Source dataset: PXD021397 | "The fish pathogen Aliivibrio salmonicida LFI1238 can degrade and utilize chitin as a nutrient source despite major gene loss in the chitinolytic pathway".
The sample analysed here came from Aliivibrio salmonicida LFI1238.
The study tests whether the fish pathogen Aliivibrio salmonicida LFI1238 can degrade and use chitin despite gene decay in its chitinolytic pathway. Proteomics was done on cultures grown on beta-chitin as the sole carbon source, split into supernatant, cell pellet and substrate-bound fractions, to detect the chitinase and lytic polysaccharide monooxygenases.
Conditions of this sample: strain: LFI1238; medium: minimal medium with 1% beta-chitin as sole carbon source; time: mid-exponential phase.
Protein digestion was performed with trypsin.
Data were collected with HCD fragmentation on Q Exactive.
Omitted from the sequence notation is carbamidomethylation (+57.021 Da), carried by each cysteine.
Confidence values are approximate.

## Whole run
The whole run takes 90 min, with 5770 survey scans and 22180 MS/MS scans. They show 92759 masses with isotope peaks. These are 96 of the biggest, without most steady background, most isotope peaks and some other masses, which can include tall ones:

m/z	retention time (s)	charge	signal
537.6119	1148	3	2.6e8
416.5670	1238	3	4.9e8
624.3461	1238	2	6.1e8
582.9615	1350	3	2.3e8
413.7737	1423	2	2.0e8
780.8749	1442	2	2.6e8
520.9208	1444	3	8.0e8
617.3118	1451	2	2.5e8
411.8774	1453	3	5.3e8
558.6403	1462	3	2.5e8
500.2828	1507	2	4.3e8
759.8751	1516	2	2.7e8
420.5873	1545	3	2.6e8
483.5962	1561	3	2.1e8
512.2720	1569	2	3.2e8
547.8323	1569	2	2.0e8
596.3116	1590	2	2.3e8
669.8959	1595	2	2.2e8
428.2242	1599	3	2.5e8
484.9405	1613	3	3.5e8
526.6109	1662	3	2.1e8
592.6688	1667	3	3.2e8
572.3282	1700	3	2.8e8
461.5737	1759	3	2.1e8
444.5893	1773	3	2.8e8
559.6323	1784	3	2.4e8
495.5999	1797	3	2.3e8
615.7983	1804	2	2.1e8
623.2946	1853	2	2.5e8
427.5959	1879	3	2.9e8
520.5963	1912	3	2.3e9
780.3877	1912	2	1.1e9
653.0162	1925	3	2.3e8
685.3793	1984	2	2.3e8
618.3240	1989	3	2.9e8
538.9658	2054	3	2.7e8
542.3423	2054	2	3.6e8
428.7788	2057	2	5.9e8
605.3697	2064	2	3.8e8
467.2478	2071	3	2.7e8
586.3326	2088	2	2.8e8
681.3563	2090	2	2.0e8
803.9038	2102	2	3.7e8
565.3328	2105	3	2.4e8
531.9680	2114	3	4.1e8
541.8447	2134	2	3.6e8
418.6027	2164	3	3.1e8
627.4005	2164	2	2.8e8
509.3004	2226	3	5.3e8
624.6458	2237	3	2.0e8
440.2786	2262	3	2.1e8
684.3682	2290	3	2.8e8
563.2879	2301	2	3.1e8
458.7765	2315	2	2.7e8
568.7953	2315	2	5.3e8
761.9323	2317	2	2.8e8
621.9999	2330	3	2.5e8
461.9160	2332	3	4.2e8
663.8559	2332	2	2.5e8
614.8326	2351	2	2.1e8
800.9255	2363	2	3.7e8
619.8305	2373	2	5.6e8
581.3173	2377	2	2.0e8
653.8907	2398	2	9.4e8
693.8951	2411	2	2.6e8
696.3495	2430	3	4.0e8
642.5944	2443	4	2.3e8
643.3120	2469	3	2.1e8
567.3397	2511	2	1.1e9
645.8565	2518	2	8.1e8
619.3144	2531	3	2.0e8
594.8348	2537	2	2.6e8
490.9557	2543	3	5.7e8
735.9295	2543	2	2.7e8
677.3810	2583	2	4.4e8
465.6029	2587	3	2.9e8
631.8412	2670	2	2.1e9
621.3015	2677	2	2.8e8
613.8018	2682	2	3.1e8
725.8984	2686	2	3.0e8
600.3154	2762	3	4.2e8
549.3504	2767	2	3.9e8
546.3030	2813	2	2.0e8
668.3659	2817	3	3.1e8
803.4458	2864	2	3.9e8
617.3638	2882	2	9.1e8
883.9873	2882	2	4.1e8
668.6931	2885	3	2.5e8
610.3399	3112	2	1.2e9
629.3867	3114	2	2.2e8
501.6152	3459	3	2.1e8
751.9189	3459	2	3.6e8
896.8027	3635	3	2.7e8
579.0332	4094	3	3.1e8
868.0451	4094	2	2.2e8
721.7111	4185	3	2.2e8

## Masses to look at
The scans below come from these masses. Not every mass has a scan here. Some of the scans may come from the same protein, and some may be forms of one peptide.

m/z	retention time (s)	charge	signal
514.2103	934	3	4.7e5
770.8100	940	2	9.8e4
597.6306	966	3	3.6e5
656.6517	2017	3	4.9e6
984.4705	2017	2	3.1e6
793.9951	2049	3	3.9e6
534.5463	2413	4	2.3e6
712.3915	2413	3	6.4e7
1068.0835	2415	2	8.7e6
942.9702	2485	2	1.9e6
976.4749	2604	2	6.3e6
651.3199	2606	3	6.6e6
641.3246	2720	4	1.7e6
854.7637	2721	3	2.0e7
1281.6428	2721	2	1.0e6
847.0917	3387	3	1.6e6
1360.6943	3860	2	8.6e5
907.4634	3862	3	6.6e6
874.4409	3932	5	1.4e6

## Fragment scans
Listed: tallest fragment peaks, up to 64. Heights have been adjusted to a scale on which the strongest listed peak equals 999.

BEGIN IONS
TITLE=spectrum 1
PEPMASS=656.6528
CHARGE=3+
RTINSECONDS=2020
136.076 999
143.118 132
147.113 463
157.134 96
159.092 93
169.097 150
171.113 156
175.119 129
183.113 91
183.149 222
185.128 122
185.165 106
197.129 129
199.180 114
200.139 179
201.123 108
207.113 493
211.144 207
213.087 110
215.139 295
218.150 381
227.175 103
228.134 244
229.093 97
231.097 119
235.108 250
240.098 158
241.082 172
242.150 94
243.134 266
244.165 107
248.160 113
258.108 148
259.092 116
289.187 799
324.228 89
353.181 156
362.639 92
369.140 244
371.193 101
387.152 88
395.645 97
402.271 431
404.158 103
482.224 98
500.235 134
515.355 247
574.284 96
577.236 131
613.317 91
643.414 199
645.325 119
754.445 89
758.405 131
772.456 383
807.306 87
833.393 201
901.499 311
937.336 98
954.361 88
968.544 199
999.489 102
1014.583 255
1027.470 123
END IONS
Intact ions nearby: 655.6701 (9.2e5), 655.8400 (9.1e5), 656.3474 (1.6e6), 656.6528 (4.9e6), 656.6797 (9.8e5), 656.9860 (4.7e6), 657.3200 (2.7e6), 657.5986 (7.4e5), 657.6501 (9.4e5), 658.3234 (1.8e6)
Putative peptide: YANNNM(ox)TELEEQLIAAK
ID confidence: very high, 99%
Source protein: 2-amino-3-ketobutyrate coenzyme A ligase (kbl, B6ESA3)
Peaks accounted for:
imm. Y 136.076
y1 147.113
int. IA-CO 157.134
int. IA 185.128
int. LI-CO 199.180
y2-H2O 200.139
y2-NH3 201.123
a2 207.113
int. TE-H2O 213.087
int. EL-CO 215.139
y2 218.150
int. LI 227.175
int. NN 229.093
int. TE 231.097
b2 235.108
int. EQ-H2O 240.098
int. EE-H2O 241.082
int. QL 242.150
int. EL 243.134
int. EQ 258.108
int. EE 259.092
y3 289.187
int. EQL-H2O 353.181
int. EEQ-H2O 369.140
int. EQL 371.193
int. EEQ 387.152
y4 402.271
int. LEEQ 500.235
y5 515.355
b5 577.236
y6 643.414
y7-H2O 754.445
y7 772.456
b7-H2O 807.306
y8 901.499
b8-NH3 937.336
b8 954.361
y9 1014.583
Looks chimeric with: LGVYHEQTAPLIAYYTK, charge 3, m/z 656.35; its peaks: b2 171.113, y2 248.160, y4 574.284, y5 645.325, y6 758.405, y8 968.544, b9 999.489

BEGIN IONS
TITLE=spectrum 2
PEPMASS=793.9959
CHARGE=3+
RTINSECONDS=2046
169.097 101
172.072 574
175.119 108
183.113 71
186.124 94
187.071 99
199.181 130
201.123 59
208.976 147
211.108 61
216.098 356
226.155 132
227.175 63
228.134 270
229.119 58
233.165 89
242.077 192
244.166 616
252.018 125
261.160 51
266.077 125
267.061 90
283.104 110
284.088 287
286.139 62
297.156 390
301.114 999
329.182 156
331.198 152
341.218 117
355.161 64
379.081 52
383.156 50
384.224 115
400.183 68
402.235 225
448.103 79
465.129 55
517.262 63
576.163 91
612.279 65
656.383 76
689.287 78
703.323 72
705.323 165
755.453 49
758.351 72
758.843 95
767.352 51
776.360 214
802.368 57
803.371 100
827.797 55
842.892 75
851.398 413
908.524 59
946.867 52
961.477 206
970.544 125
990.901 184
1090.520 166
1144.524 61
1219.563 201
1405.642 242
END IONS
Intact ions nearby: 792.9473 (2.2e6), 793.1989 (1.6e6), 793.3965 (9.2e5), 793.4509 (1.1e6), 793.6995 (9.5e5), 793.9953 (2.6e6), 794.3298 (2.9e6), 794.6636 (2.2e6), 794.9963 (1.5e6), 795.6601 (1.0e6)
Putative peptide: unidentified

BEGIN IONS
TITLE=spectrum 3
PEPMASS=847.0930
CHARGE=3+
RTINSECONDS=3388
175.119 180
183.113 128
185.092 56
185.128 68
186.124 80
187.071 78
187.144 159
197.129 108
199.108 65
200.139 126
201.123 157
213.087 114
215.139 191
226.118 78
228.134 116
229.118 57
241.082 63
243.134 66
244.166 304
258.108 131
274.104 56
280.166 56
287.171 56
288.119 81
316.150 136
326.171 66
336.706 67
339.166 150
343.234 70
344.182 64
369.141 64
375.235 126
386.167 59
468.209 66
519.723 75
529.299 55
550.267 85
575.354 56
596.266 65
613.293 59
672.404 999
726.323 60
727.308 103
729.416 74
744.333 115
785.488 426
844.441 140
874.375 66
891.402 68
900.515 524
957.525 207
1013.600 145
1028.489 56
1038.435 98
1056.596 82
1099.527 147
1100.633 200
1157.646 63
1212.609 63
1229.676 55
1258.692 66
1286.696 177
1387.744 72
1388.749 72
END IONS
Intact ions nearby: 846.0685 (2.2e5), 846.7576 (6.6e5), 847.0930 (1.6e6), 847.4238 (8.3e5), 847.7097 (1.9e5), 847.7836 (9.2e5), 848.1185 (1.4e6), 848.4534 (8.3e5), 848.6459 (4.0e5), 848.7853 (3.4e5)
Putative peptide: QVQEQMFM(ox)ITGESLDIPTVSLR via the M+1 peak
ID confidence: very high, 99%
Source protein: NAD dependent epimerase/dehydratase (VSAL_I3029, B6EHD6)
Peaks accounted for:
y1 175.119
int. SL-H2O 183.113
int. GE 187.071
int. IT-CO 187.144
int. IT-H2O 197.129
int. PT 199.108
a2 200.139
int. SL 201.123
int. IT 215.139
b2 228.134
int. LD 229.118
int. QE 258.108
int. GES 274.104
int. TGE 288.119
int. SLD 316.150
int. DIP 326.171
y6 2+ 336.706
b3-NH3 339.166
y3 375.235
int. QEQ 386.167
b4-NH3 468.209
y5 575.354
b5-NH3 596.266
b5 613.293
y6 672.404
b6-H2O 726.323
b6-NH3 727.308
b6 744.333
y7 785.488
b7-NH3 874.375
b7 891.402
y8 900.515
y9 1013.600
b8 1038.435
y10 1100.633
y11 1229.676
y12 1286.696
y13 1387.744
y13 M+1 1388.749

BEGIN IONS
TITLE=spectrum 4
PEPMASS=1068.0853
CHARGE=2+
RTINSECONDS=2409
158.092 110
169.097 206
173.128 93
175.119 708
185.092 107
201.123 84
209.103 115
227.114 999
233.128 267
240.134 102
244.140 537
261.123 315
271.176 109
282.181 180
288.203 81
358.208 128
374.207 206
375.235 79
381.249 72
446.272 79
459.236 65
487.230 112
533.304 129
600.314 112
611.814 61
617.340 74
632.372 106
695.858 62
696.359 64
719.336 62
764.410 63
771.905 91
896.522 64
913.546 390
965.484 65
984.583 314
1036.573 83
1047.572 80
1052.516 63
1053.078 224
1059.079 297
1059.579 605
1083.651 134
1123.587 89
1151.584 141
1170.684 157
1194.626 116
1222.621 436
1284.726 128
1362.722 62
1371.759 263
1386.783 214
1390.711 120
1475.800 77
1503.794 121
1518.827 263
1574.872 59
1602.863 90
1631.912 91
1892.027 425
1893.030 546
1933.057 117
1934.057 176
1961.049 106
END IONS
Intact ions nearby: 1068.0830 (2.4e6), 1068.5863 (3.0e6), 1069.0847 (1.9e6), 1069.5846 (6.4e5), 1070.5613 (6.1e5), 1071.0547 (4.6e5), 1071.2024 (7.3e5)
Putative peptide: SRPYLFSNSVAPAIVSASIR
ID confidence: very high, 99%
Source protein: 2-amino-3-ketobutyrate coenzyme A ligase (kbl, B6ESA3)
Peaks accounted for:
y1-NH3 158.092
int. AP 169.097
int. SI-CO 173.128
y1 175.119
int. SI 201.123
b2-NH3 227.114
int. PY-CO 233.128
int. APA 240.134
b2 244.140
int. PY 261.123
y2-NH3 271.176
int. PAI 282.181
y2 288.203
y3-NH3 358.208
int. PYL 374.207
y3 375.235
int. PAIV 381.249
y4 446.272
b4-NH3 487.230
y5 533.304
b5-NH3 600.314
b11 2+ 611.814
b5 617.340
y6 632.372
b13 2+ 695.858
b13 2+ M+1 696.359
b6 764.410
y9-NH3 896.522
y9 913.546
b8 965.484
y10 984.583
b9 1052.516
parent-H2O 2+ 1059.079
parent-NH3 2+ 1059.579
y11 1083.651
a10 1123.587
b10 1151.584
y12 1170.684
a11 1194.626
b11 1222.621
y13 1284.726
a13 1362.722
y14 1371.759
b13 1390.711
a14 1475.800
b14 1503.794
y15 1518.827
a15 1574.872
b15 1602.863
y16 1631.912
y18 1892.027
y18 M+1 1893.030
a19 1933.057
a19 M+1 1934.057
b19 1961.049

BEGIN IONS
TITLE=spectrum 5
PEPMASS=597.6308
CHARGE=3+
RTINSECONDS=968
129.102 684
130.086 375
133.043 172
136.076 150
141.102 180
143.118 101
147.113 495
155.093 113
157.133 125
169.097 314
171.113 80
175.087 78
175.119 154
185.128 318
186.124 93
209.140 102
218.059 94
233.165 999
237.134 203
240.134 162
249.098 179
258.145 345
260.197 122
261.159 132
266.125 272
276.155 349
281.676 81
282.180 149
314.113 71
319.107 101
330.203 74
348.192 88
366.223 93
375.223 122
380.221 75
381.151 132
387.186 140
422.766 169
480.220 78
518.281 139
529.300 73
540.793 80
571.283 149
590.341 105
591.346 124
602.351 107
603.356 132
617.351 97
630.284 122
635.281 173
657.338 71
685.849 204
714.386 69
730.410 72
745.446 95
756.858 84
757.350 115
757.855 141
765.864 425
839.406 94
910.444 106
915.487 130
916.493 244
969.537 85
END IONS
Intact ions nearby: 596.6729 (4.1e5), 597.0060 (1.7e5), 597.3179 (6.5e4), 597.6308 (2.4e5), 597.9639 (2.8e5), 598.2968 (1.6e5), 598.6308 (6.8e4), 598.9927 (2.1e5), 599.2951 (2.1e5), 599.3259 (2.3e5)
Putative peptide: FICGTQDSHKVLEEK
ID confidence: very high, 99%
Source protein: 2-amino-3-ketobutyrate coenzyme A ligase (kbl, B6ESA3)
Peaks accounted for:
y1-H2O 129.102
y1-NH3 130.086
imm. C(cam) 133.043
y1 147.113
a2 233.165
y2-H2O 258.145
b2 261.159
y2 276.155
int. CGT 319.107
y3-H2O 387.186
y4 518.281
y5 617.351
y11 2+ 657.338
y12 2+ 685.849
y6 745.446
y13-H2O 2+ 756.858
y13-NH3 2+ 757.350
y13-NH3 2+ M+1 757.855
y13 2+ 765.864
y8 969.537

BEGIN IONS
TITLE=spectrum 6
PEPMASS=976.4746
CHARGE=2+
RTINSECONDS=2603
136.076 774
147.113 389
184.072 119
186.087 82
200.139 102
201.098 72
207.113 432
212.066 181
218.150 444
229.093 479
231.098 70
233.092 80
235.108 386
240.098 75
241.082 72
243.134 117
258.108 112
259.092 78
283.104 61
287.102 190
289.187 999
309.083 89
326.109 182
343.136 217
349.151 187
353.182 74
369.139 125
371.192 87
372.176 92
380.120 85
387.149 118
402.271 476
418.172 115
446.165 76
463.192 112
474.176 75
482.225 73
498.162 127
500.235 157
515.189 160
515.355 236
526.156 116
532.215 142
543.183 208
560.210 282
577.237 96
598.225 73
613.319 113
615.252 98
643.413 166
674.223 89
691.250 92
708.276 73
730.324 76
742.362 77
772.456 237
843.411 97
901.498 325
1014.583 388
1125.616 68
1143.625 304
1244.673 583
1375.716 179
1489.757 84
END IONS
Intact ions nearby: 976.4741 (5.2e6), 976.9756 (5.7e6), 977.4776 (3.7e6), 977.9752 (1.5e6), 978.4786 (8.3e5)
Compared with scan 1, this peptide measures about 16.00 Da lighter. The peaks in common include that scan's y2, y3, y4, y5, y6, y7, y8 and y9.
Putative peptide: YANNNMTELEEQLIAAK
ID confidence: very high, 99%
Source protein: 2-amino-3-ketobutyrate coenzyme A ligase (kbl, B6ESA3)
Peaks accounted for:
imm. Y 136.076
y1 147.113
int. AN 186.087
y2-H2O 200.139
int. NN-CO 201.098
a2 207.113
y2 218.150
int. NN 229.093
int. TE 231.098
b2 235.108
int. EQ-H2O 240.098
int. EE-H2O 241.082
int. EL 243.134
int. EQ 258.108
int. EE 259.092
y3 289.187
int. NNN 343.136
b3 349.151
int. EQL-H2O 353.182
int. EEQ-H2O 369.139
int. EQL 371.192
int. ELE 372.176
int. EEQ 387.149
y4 402.271
b4-NH3 446.165
b4 463.192
int. NNNM 474.176
int. LEEQ 500.235
y5 515.355
b5-NH3 560.210
b5 577.237
y6 643.413
b6-NH3 691.250
b6 708.276
y7 772.456
y8 901.498
y9 1014.583
y10-H2O 1125.616
y10 1143.625
y11 1244.673
y12 1375.716
y13 1489.757

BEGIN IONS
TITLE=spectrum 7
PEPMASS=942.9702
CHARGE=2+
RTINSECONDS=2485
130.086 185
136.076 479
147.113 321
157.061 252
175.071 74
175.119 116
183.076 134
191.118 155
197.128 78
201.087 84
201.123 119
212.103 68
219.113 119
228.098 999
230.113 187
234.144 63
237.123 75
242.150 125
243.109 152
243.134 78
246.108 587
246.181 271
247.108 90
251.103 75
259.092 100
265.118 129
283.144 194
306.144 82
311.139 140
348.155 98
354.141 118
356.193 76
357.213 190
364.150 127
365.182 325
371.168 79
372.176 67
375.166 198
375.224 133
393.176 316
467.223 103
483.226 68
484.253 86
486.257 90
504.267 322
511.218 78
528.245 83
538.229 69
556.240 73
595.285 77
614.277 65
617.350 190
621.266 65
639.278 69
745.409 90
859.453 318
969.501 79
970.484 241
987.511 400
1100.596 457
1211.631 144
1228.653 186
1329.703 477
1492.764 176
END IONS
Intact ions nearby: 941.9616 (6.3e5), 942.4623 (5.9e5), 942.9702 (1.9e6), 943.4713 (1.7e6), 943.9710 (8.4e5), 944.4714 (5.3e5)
Putative peptide: SSAFYTQIQNQIEEVK
ID confidence: very high, 99%
Source protein: 2-amino-3-ketobutyrate coenzyme A ligase (kbl, B6ESA3)
Peaks accounted for:
y1-NH3 130.086
imm. Y 136.076
y1 147.113
b2-H2O 157.061
b2 175.071
int. AF-CO 191.118
int. TQ-H2O 212.103
int. AF 219.113
b3-H2O 228.098
int. TQ 230.113
int. YT-CO 237.123
int. QI 242.150
int. QN 243.109
int. IE 243.134
b3 246.108
y2 246.181
int. YT-H2O 247.108
int. EE 259.092
int. YT 265.118
int. FY-CO 283.144
int. SAF 306.144
int. FY 311.139
int. IQN 356.193
y3-H2O 357.213
a4 365.182
int. QNQ 371.168
int. IEE 372.176
b4-H2O 375.166
y3 375.224
b4 393.176
int. AFYT 483.226
int. QIQN 484.253
y4-H2O 486.257
y4 504.267
a5 528.245
b5-H2O 538.229
b5 556.240
y5 617.350
b6-H2O 639.278
y6 745.409
y7 859.453
y8-H2O 969.501
y8-NH3 970.484
y8 987.511
y9 1100.596
y10-NH3 1211.631
y10 1228.653
y11 1329.703
y12 1492.764

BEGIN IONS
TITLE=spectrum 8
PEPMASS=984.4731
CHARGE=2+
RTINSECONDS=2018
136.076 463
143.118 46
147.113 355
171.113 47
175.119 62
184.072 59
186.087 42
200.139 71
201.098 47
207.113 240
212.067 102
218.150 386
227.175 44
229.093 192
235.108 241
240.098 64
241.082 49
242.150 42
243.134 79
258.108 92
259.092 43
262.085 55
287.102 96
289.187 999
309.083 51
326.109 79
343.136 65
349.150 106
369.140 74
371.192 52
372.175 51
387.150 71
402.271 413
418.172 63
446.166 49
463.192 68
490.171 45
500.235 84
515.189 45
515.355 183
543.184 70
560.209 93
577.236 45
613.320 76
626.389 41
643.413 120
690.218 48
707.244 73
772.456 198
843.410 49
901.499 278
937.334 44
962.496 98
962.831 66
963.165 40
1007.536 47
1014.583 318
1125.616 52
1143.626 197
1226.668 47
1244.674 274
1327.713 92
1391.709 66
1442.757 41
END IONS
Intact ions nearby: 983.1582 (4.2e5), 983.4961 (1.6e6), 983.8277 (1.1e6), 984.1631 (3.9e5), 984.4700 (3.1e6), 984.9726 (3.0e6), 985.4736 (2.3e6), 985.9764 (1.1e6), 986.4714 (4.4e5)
Same neutral mass as scan 1, in a different charge state and at about the same time. Shared peaks include that scan's y2, y3, y4, y5, y6, y7, y8 and y9.
Putative peptide: YANNNM(ox)TELEEQLIAAK
ID confidence: very high, 99%
Source protein: 2-amino-3-ketobutyrate coenzyme A ligase (kbl, B6ESA3)
Peaks accounted for:
imm. Y 136.076
y1 147.113
int. AN 186.087
y2-H2O 200.139
int. NN-CO 201.098
a2 207.113
y2 218.150
int. LI 227.175
int. NN 229.093
b2 235.108
int. EQ-H2O 240.098
int. EE-H2O 241.082
int. QL 242.150
int. EL 243.134
int. EQ 258.108
int. EE 259.092
int. NM(ox) 262.085
y3 289.187
int. NNN 343.136
b3 349.150
int. EEQ-H2O 369.140
int. EQL 371.192
int. ELE 372.175
int. EEQ 387.150
y4 402.271
b4-NH3 446.166
b4 463.192
int. NNNM(ox) 490.171
int. LEEQ 500.235
y5 515.355
b5-NH3 560.209
b5 577.236
y6-NH3 626.389
y6 643.413
b6-NH3 707.244
y7 772.456
y8 901.499
b8-NH3 937.334
y9 1014.583
y10-H2O 1125.616
y10 1143.626
y11-H2O 1226.668
y11 1244.674
y12-CH4SO 1327.713
y12 1391.709

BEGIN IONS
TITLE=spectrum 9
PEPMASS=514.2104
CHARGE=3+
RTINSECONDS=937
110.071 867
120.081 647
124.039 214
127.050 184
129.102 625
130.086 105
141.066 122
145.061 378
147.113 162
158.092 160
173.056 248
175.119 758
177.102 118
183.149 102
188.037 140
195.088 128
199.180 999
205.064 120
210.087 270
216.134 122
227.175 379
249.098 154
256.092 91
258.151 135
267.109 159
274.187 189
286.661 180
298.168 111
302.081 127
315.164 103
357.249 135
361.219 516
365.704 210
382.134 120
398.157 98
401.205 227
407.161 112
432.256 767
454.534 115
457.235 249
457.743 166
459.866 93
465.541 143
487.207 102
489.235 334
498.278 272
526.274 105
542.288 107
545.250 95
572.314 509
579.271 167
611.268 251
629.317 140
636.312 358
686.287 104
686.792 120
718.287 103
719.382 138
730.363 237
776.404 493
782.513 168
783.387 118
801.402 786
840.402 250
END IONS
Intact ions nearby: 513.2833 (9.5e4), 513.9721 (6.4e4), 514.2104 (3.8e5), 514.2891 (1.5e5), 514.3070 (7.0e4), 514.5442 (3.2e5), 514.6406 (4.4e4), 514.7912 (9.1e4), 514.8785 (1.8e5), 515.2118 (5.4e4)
Putative peptide: DGM(ox)DEHGFGM(ox)ASVR
ID confidence: very high, 99%
Source protein: 2-amino-3-ketobutyrate coenzyme A ligase (kbl, B6ESA3)
Peaks accounted for:
imm. H 110.071
imm. F 120.081
a2 145.061
y1-NH3 158.092
b2 173.056
y1 175.119
b3-CH4SO 256.092
y2 274.187
b3-H2O 302.081
y3 361.219
int. DEH 382.134
y4 432.256
y9-CH4SO 2+ 457.235
y9 2+ 489.235
y6-CH4SO 572.314
y11-CH4SO 2+ 579.271
y11 2+ 611.268
y6 636.312
y7-CH4SO 719.382
y8-CH4SO 776.404
y7 783.387
y8 840.402

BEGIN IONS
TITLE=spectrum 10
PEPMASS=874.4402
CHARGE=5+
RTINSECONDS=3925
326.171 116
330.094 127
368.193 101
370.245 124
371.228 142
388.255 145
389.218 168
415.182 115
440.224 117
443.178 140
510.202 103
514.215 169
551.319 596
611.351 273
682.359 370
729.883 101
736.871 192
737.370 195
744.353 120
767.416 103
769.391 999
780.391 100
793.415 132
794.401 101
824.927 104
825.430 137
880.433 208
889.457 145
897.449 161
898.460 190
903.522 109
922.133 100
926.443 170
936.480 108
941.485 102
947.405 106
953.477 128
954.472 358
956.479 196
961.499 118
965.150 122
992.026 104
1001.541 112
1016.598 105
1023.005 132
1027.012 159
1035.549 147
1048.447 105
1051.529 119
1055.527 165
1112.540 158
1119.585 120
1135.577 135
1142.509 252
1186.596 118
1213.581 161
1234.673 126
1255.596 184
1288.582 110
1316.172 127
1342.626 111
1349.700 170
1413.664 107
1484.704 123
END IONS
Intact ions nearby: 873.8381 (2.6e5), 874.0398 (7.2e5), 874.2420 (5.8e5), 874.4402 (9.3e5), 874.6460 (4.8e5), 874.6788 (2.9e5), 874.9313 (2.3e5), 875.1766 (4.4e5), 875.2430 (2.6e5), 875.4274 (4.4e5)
Putative peptide: FIQGTVESRDDWLEALKDIDTVVHLAAETGTGQSMYQIK via the M+3 peak
ID confidence: high, 90%
Source protein: NAD dependent epimerase/dehydratase (VSAL_I3029, B6EHD6)
Peaks accounted for:
y3-H2O 370.245
y3-NH3 371.228
y3 388.255
b3 389.218
y7-H2O 2+ 440.224
int. QSMY 510.202
y4 551.319
y5 682.359
y6 769.391
y7 897.449
y7 M+1 898.460
y8 954.472
b28 3+ 1051.529
y9 1055.527
y10 1112.540
y11 1213.581
b23 2+ 1316.172
y12 1342.626
y13 1413.664
y14 1484.704

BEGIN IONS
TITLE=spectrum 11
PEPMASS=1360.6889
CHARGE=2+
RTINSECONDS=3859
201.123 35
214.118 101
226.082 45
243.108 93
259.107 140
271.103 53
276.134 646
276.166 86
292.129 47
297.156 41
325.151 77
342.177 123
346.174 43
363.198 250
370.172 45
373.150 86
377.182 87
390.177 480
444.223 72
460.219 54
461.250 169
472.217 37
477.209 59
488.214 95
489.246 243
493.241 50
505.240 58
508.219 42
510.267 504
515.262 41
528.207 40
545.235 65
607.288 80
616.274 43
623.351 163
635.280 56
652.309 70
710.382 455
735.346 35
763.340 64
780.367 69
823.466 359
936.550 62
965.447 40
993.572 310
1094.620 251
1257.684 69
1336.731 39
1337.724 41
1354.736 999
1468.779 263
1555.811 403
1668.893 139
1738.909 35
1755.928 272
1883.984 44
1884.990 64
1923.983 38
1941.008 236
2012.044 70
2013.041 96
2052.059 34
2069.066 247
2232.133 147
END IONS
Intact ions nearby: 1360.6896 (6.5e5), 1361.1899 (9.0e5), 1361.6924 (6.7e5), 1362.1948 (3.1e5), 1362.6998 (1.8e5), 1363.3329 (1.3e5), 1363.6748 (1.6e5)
Putative peptide: FQNVYGAGQSLSNPYTGILSIFSTR
ID confidence: very high, 99%
Source protein: NAD dependent epimerase/dehydratase (VSAL_I3029, B6EHD6)
Peaks accounted for:
int. SL 201.123
int. NV 214.118
int. QN 243.108
b2-NH3 259.107
b2 276.134
y2 276.166
int. YGA 292.129
int. QNV 342.177
y3-NH3 346.174
y3 363.198
b3-NH3 373.150
int. NVY 377.182
b3 390.177
a4 461.250
b4-NH3 472.217
b4 489.246
y4-NH3 493.241
int. QNVY 505.240
y4 510.267
y5 623.351
b5-NH3 635.280
b5 652.309
y6 710.382
b7-NH3 763.340
b7 780.367
y7 823.466
y8 936.550
b9 965.447
y9 993.572
y10 1094.620
y11 1257.684
y12-H2O 1336.731
y12-H2O M+1 1337.724
y12 1354.736
y13 1468.779
y14 1555.811
y15 1668.893
y16-NH3 1738.909
y16 1755.928
y17 1883.984
y17 M+1 1884.990
y18-NH3 1923.983
y18 1941.008
y19 2012.044
y19 M+1 2013.041
y20 2069.066
y21 2232.133

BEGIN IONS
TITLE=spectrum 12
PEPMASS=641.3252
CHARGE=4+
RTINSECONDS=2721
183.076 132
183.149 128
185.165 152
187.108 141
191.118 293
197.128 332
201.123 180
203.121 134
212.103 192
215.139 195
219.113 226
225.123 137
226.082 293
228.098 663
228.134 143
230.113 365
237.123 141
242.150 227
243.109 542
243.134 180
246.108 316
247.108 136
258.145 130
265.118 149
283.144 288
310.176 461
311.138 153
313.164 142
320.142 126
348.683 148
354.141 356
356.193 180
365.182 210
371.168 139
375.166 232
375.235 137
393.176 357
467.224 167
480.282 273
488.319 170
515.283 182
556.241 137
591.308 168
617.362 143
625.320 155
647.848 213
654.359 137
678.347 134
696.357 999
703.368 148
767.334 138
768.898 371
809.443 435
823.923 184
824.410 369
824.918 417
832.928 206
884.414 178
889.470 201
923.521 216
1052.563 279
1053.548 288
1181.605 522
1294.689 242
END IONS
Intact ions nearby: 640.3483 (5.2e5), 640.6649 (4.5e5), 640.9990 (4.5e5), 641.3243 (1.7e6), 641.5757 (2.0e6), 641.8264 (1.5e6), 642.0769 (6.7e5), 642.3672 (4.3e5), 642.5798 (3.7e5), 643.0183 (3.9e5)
Compared with scan 7, the neutral mass is about 677.35 Da heavier. Recurring here: scan 7's b3, b4 and b5. Shifted by that mass: scan 7's y2 to 923.521 (y8 here), y3 to 1052.563 (y9 here), y4 to 1181.605 (y10 here), y5 to 1294.689 (y11 here).
Putative peptide: SSAFYTQIQNQIEEVKSEGLYK
ID confidence: very high, 99%
Source protein: 2-amino-3-ketobutyrate coenzyme A ligase (kbl, B6ESA3)
Peaks accounted for:
int. AF-CO 191.118
int. TQ-H2O 212.103
int. IE-CO 215.139
int. AF 219.113
int. IE-H2O 225.123
b3-H2O 228.098
int. TQ 230.113
int. YT-CO 237.123
int. QI 242.150
int. QN 243.109
int. IE 243.134
b3 246.108
int. YT-H2O 247.108
int. YT 265.118
int. FY-CO 283.144
y2 310.176
int. FY 311.138
y6 2+ 348.683
int. IQN 356.193
a4 365.182
int. QNQ 371.168
b4-H2O 375.166
b4 393.176
y4 480.282
b5 556.241
y10 2+ 591.308
y11 2+ 647.848
y6-H2O 678.347
y6 696.357
y12-NH3 2+ 703.368
b7-H2O 767.334
y13 2+ 768.898
y14-H2O 2+ 823.923
y14-NH3 2+ 824.410
y14-NH3 2+ M+1 824.918
y14 2+ 832.928
y15 2+ 889.470
y8 923.521
y9 1052.563
y10 1181.605
y11 1294.689

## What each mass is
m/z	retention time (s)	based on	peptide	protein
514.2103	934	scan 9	DGM(ox)DEHGFGM(ox)ASVR	kbl
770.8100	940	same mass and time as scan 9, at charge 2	DGM(ox)DEHGFGM(ox)ASVR	kbl
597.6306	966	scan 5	FICGTQDSHKVLEEK	kbl
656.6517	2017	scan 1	YANNNM(ox)TELEEQLIAAK	kbl
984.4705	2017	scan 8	YANNNM(ox)TELEEQLIAAK	kbl
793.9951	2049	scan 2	unassigned	-
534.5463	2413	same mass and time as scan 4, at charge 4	SRPYLFSNSVAPAIVSASIR	kbl
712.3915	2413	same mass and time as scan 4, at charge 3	SRPYLFSNSVAPAIVSASIR	kbl
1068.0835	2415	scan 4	SRPYLFSNSVAPAIVSASIR	kbl
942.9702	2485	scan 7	SSAFYTQIQNQIEEVK	kbl
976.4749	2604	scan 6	YANNNMTELEEQLIAAK	kbl
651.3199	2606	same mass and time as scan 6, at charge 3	YANNNMTELEEQLIAAK	kbl
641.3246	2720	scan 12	SSAFYTQIQNQIEEVKSEGLYK	kbl
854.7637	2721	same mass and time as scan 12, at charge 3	SSAFYTQIQNQIEEVKSEGLYK	kbl
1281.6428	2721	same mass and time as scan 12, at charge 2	SSAFYTQIQNQIEEVKSEGLYK	kbl
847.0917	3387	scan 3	QVQEQMFM(ox)ITGESLDIPTVSLR via the M+1 peak	NAD dependent epimerase/dehydratase (B6EHD6)
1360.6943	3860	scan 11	FQNVYGAGQSLSNPYTGILSIFSTR	NAD dependent epimerase/dehydratase (B6EHD6)
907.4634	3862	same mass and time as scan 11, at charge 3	FQNVYGAGQSLSNPYTGILSIFSTR	NAD dependent epimerase/dehydratase (B6EHD6)
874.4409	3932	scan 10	FIQGTVESRDDWLEALKDIDTVVHLAAETGTGQSMYQIK via the M+3 peak	NAD dependent epimerase/dehydratase (B6EHD6)

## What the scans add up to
- Scans 1, 4, 5, 6, 7, 8, 9 and 12: 6 peptides of 2-amino-3-ketobutyrate coenzyme A ligase (kbl, B6ESA3). These scans cover residues 2-23, 67-95, 153-169 and 268-287 of its 398 residues.
- Scans 3, 10 and 11: 3 peptides of NAD dependent epimerase/dehydratase (VSAL_I3029, B6EHD6). These scans cover residues 59-97 and 194-240 of its 378 residues.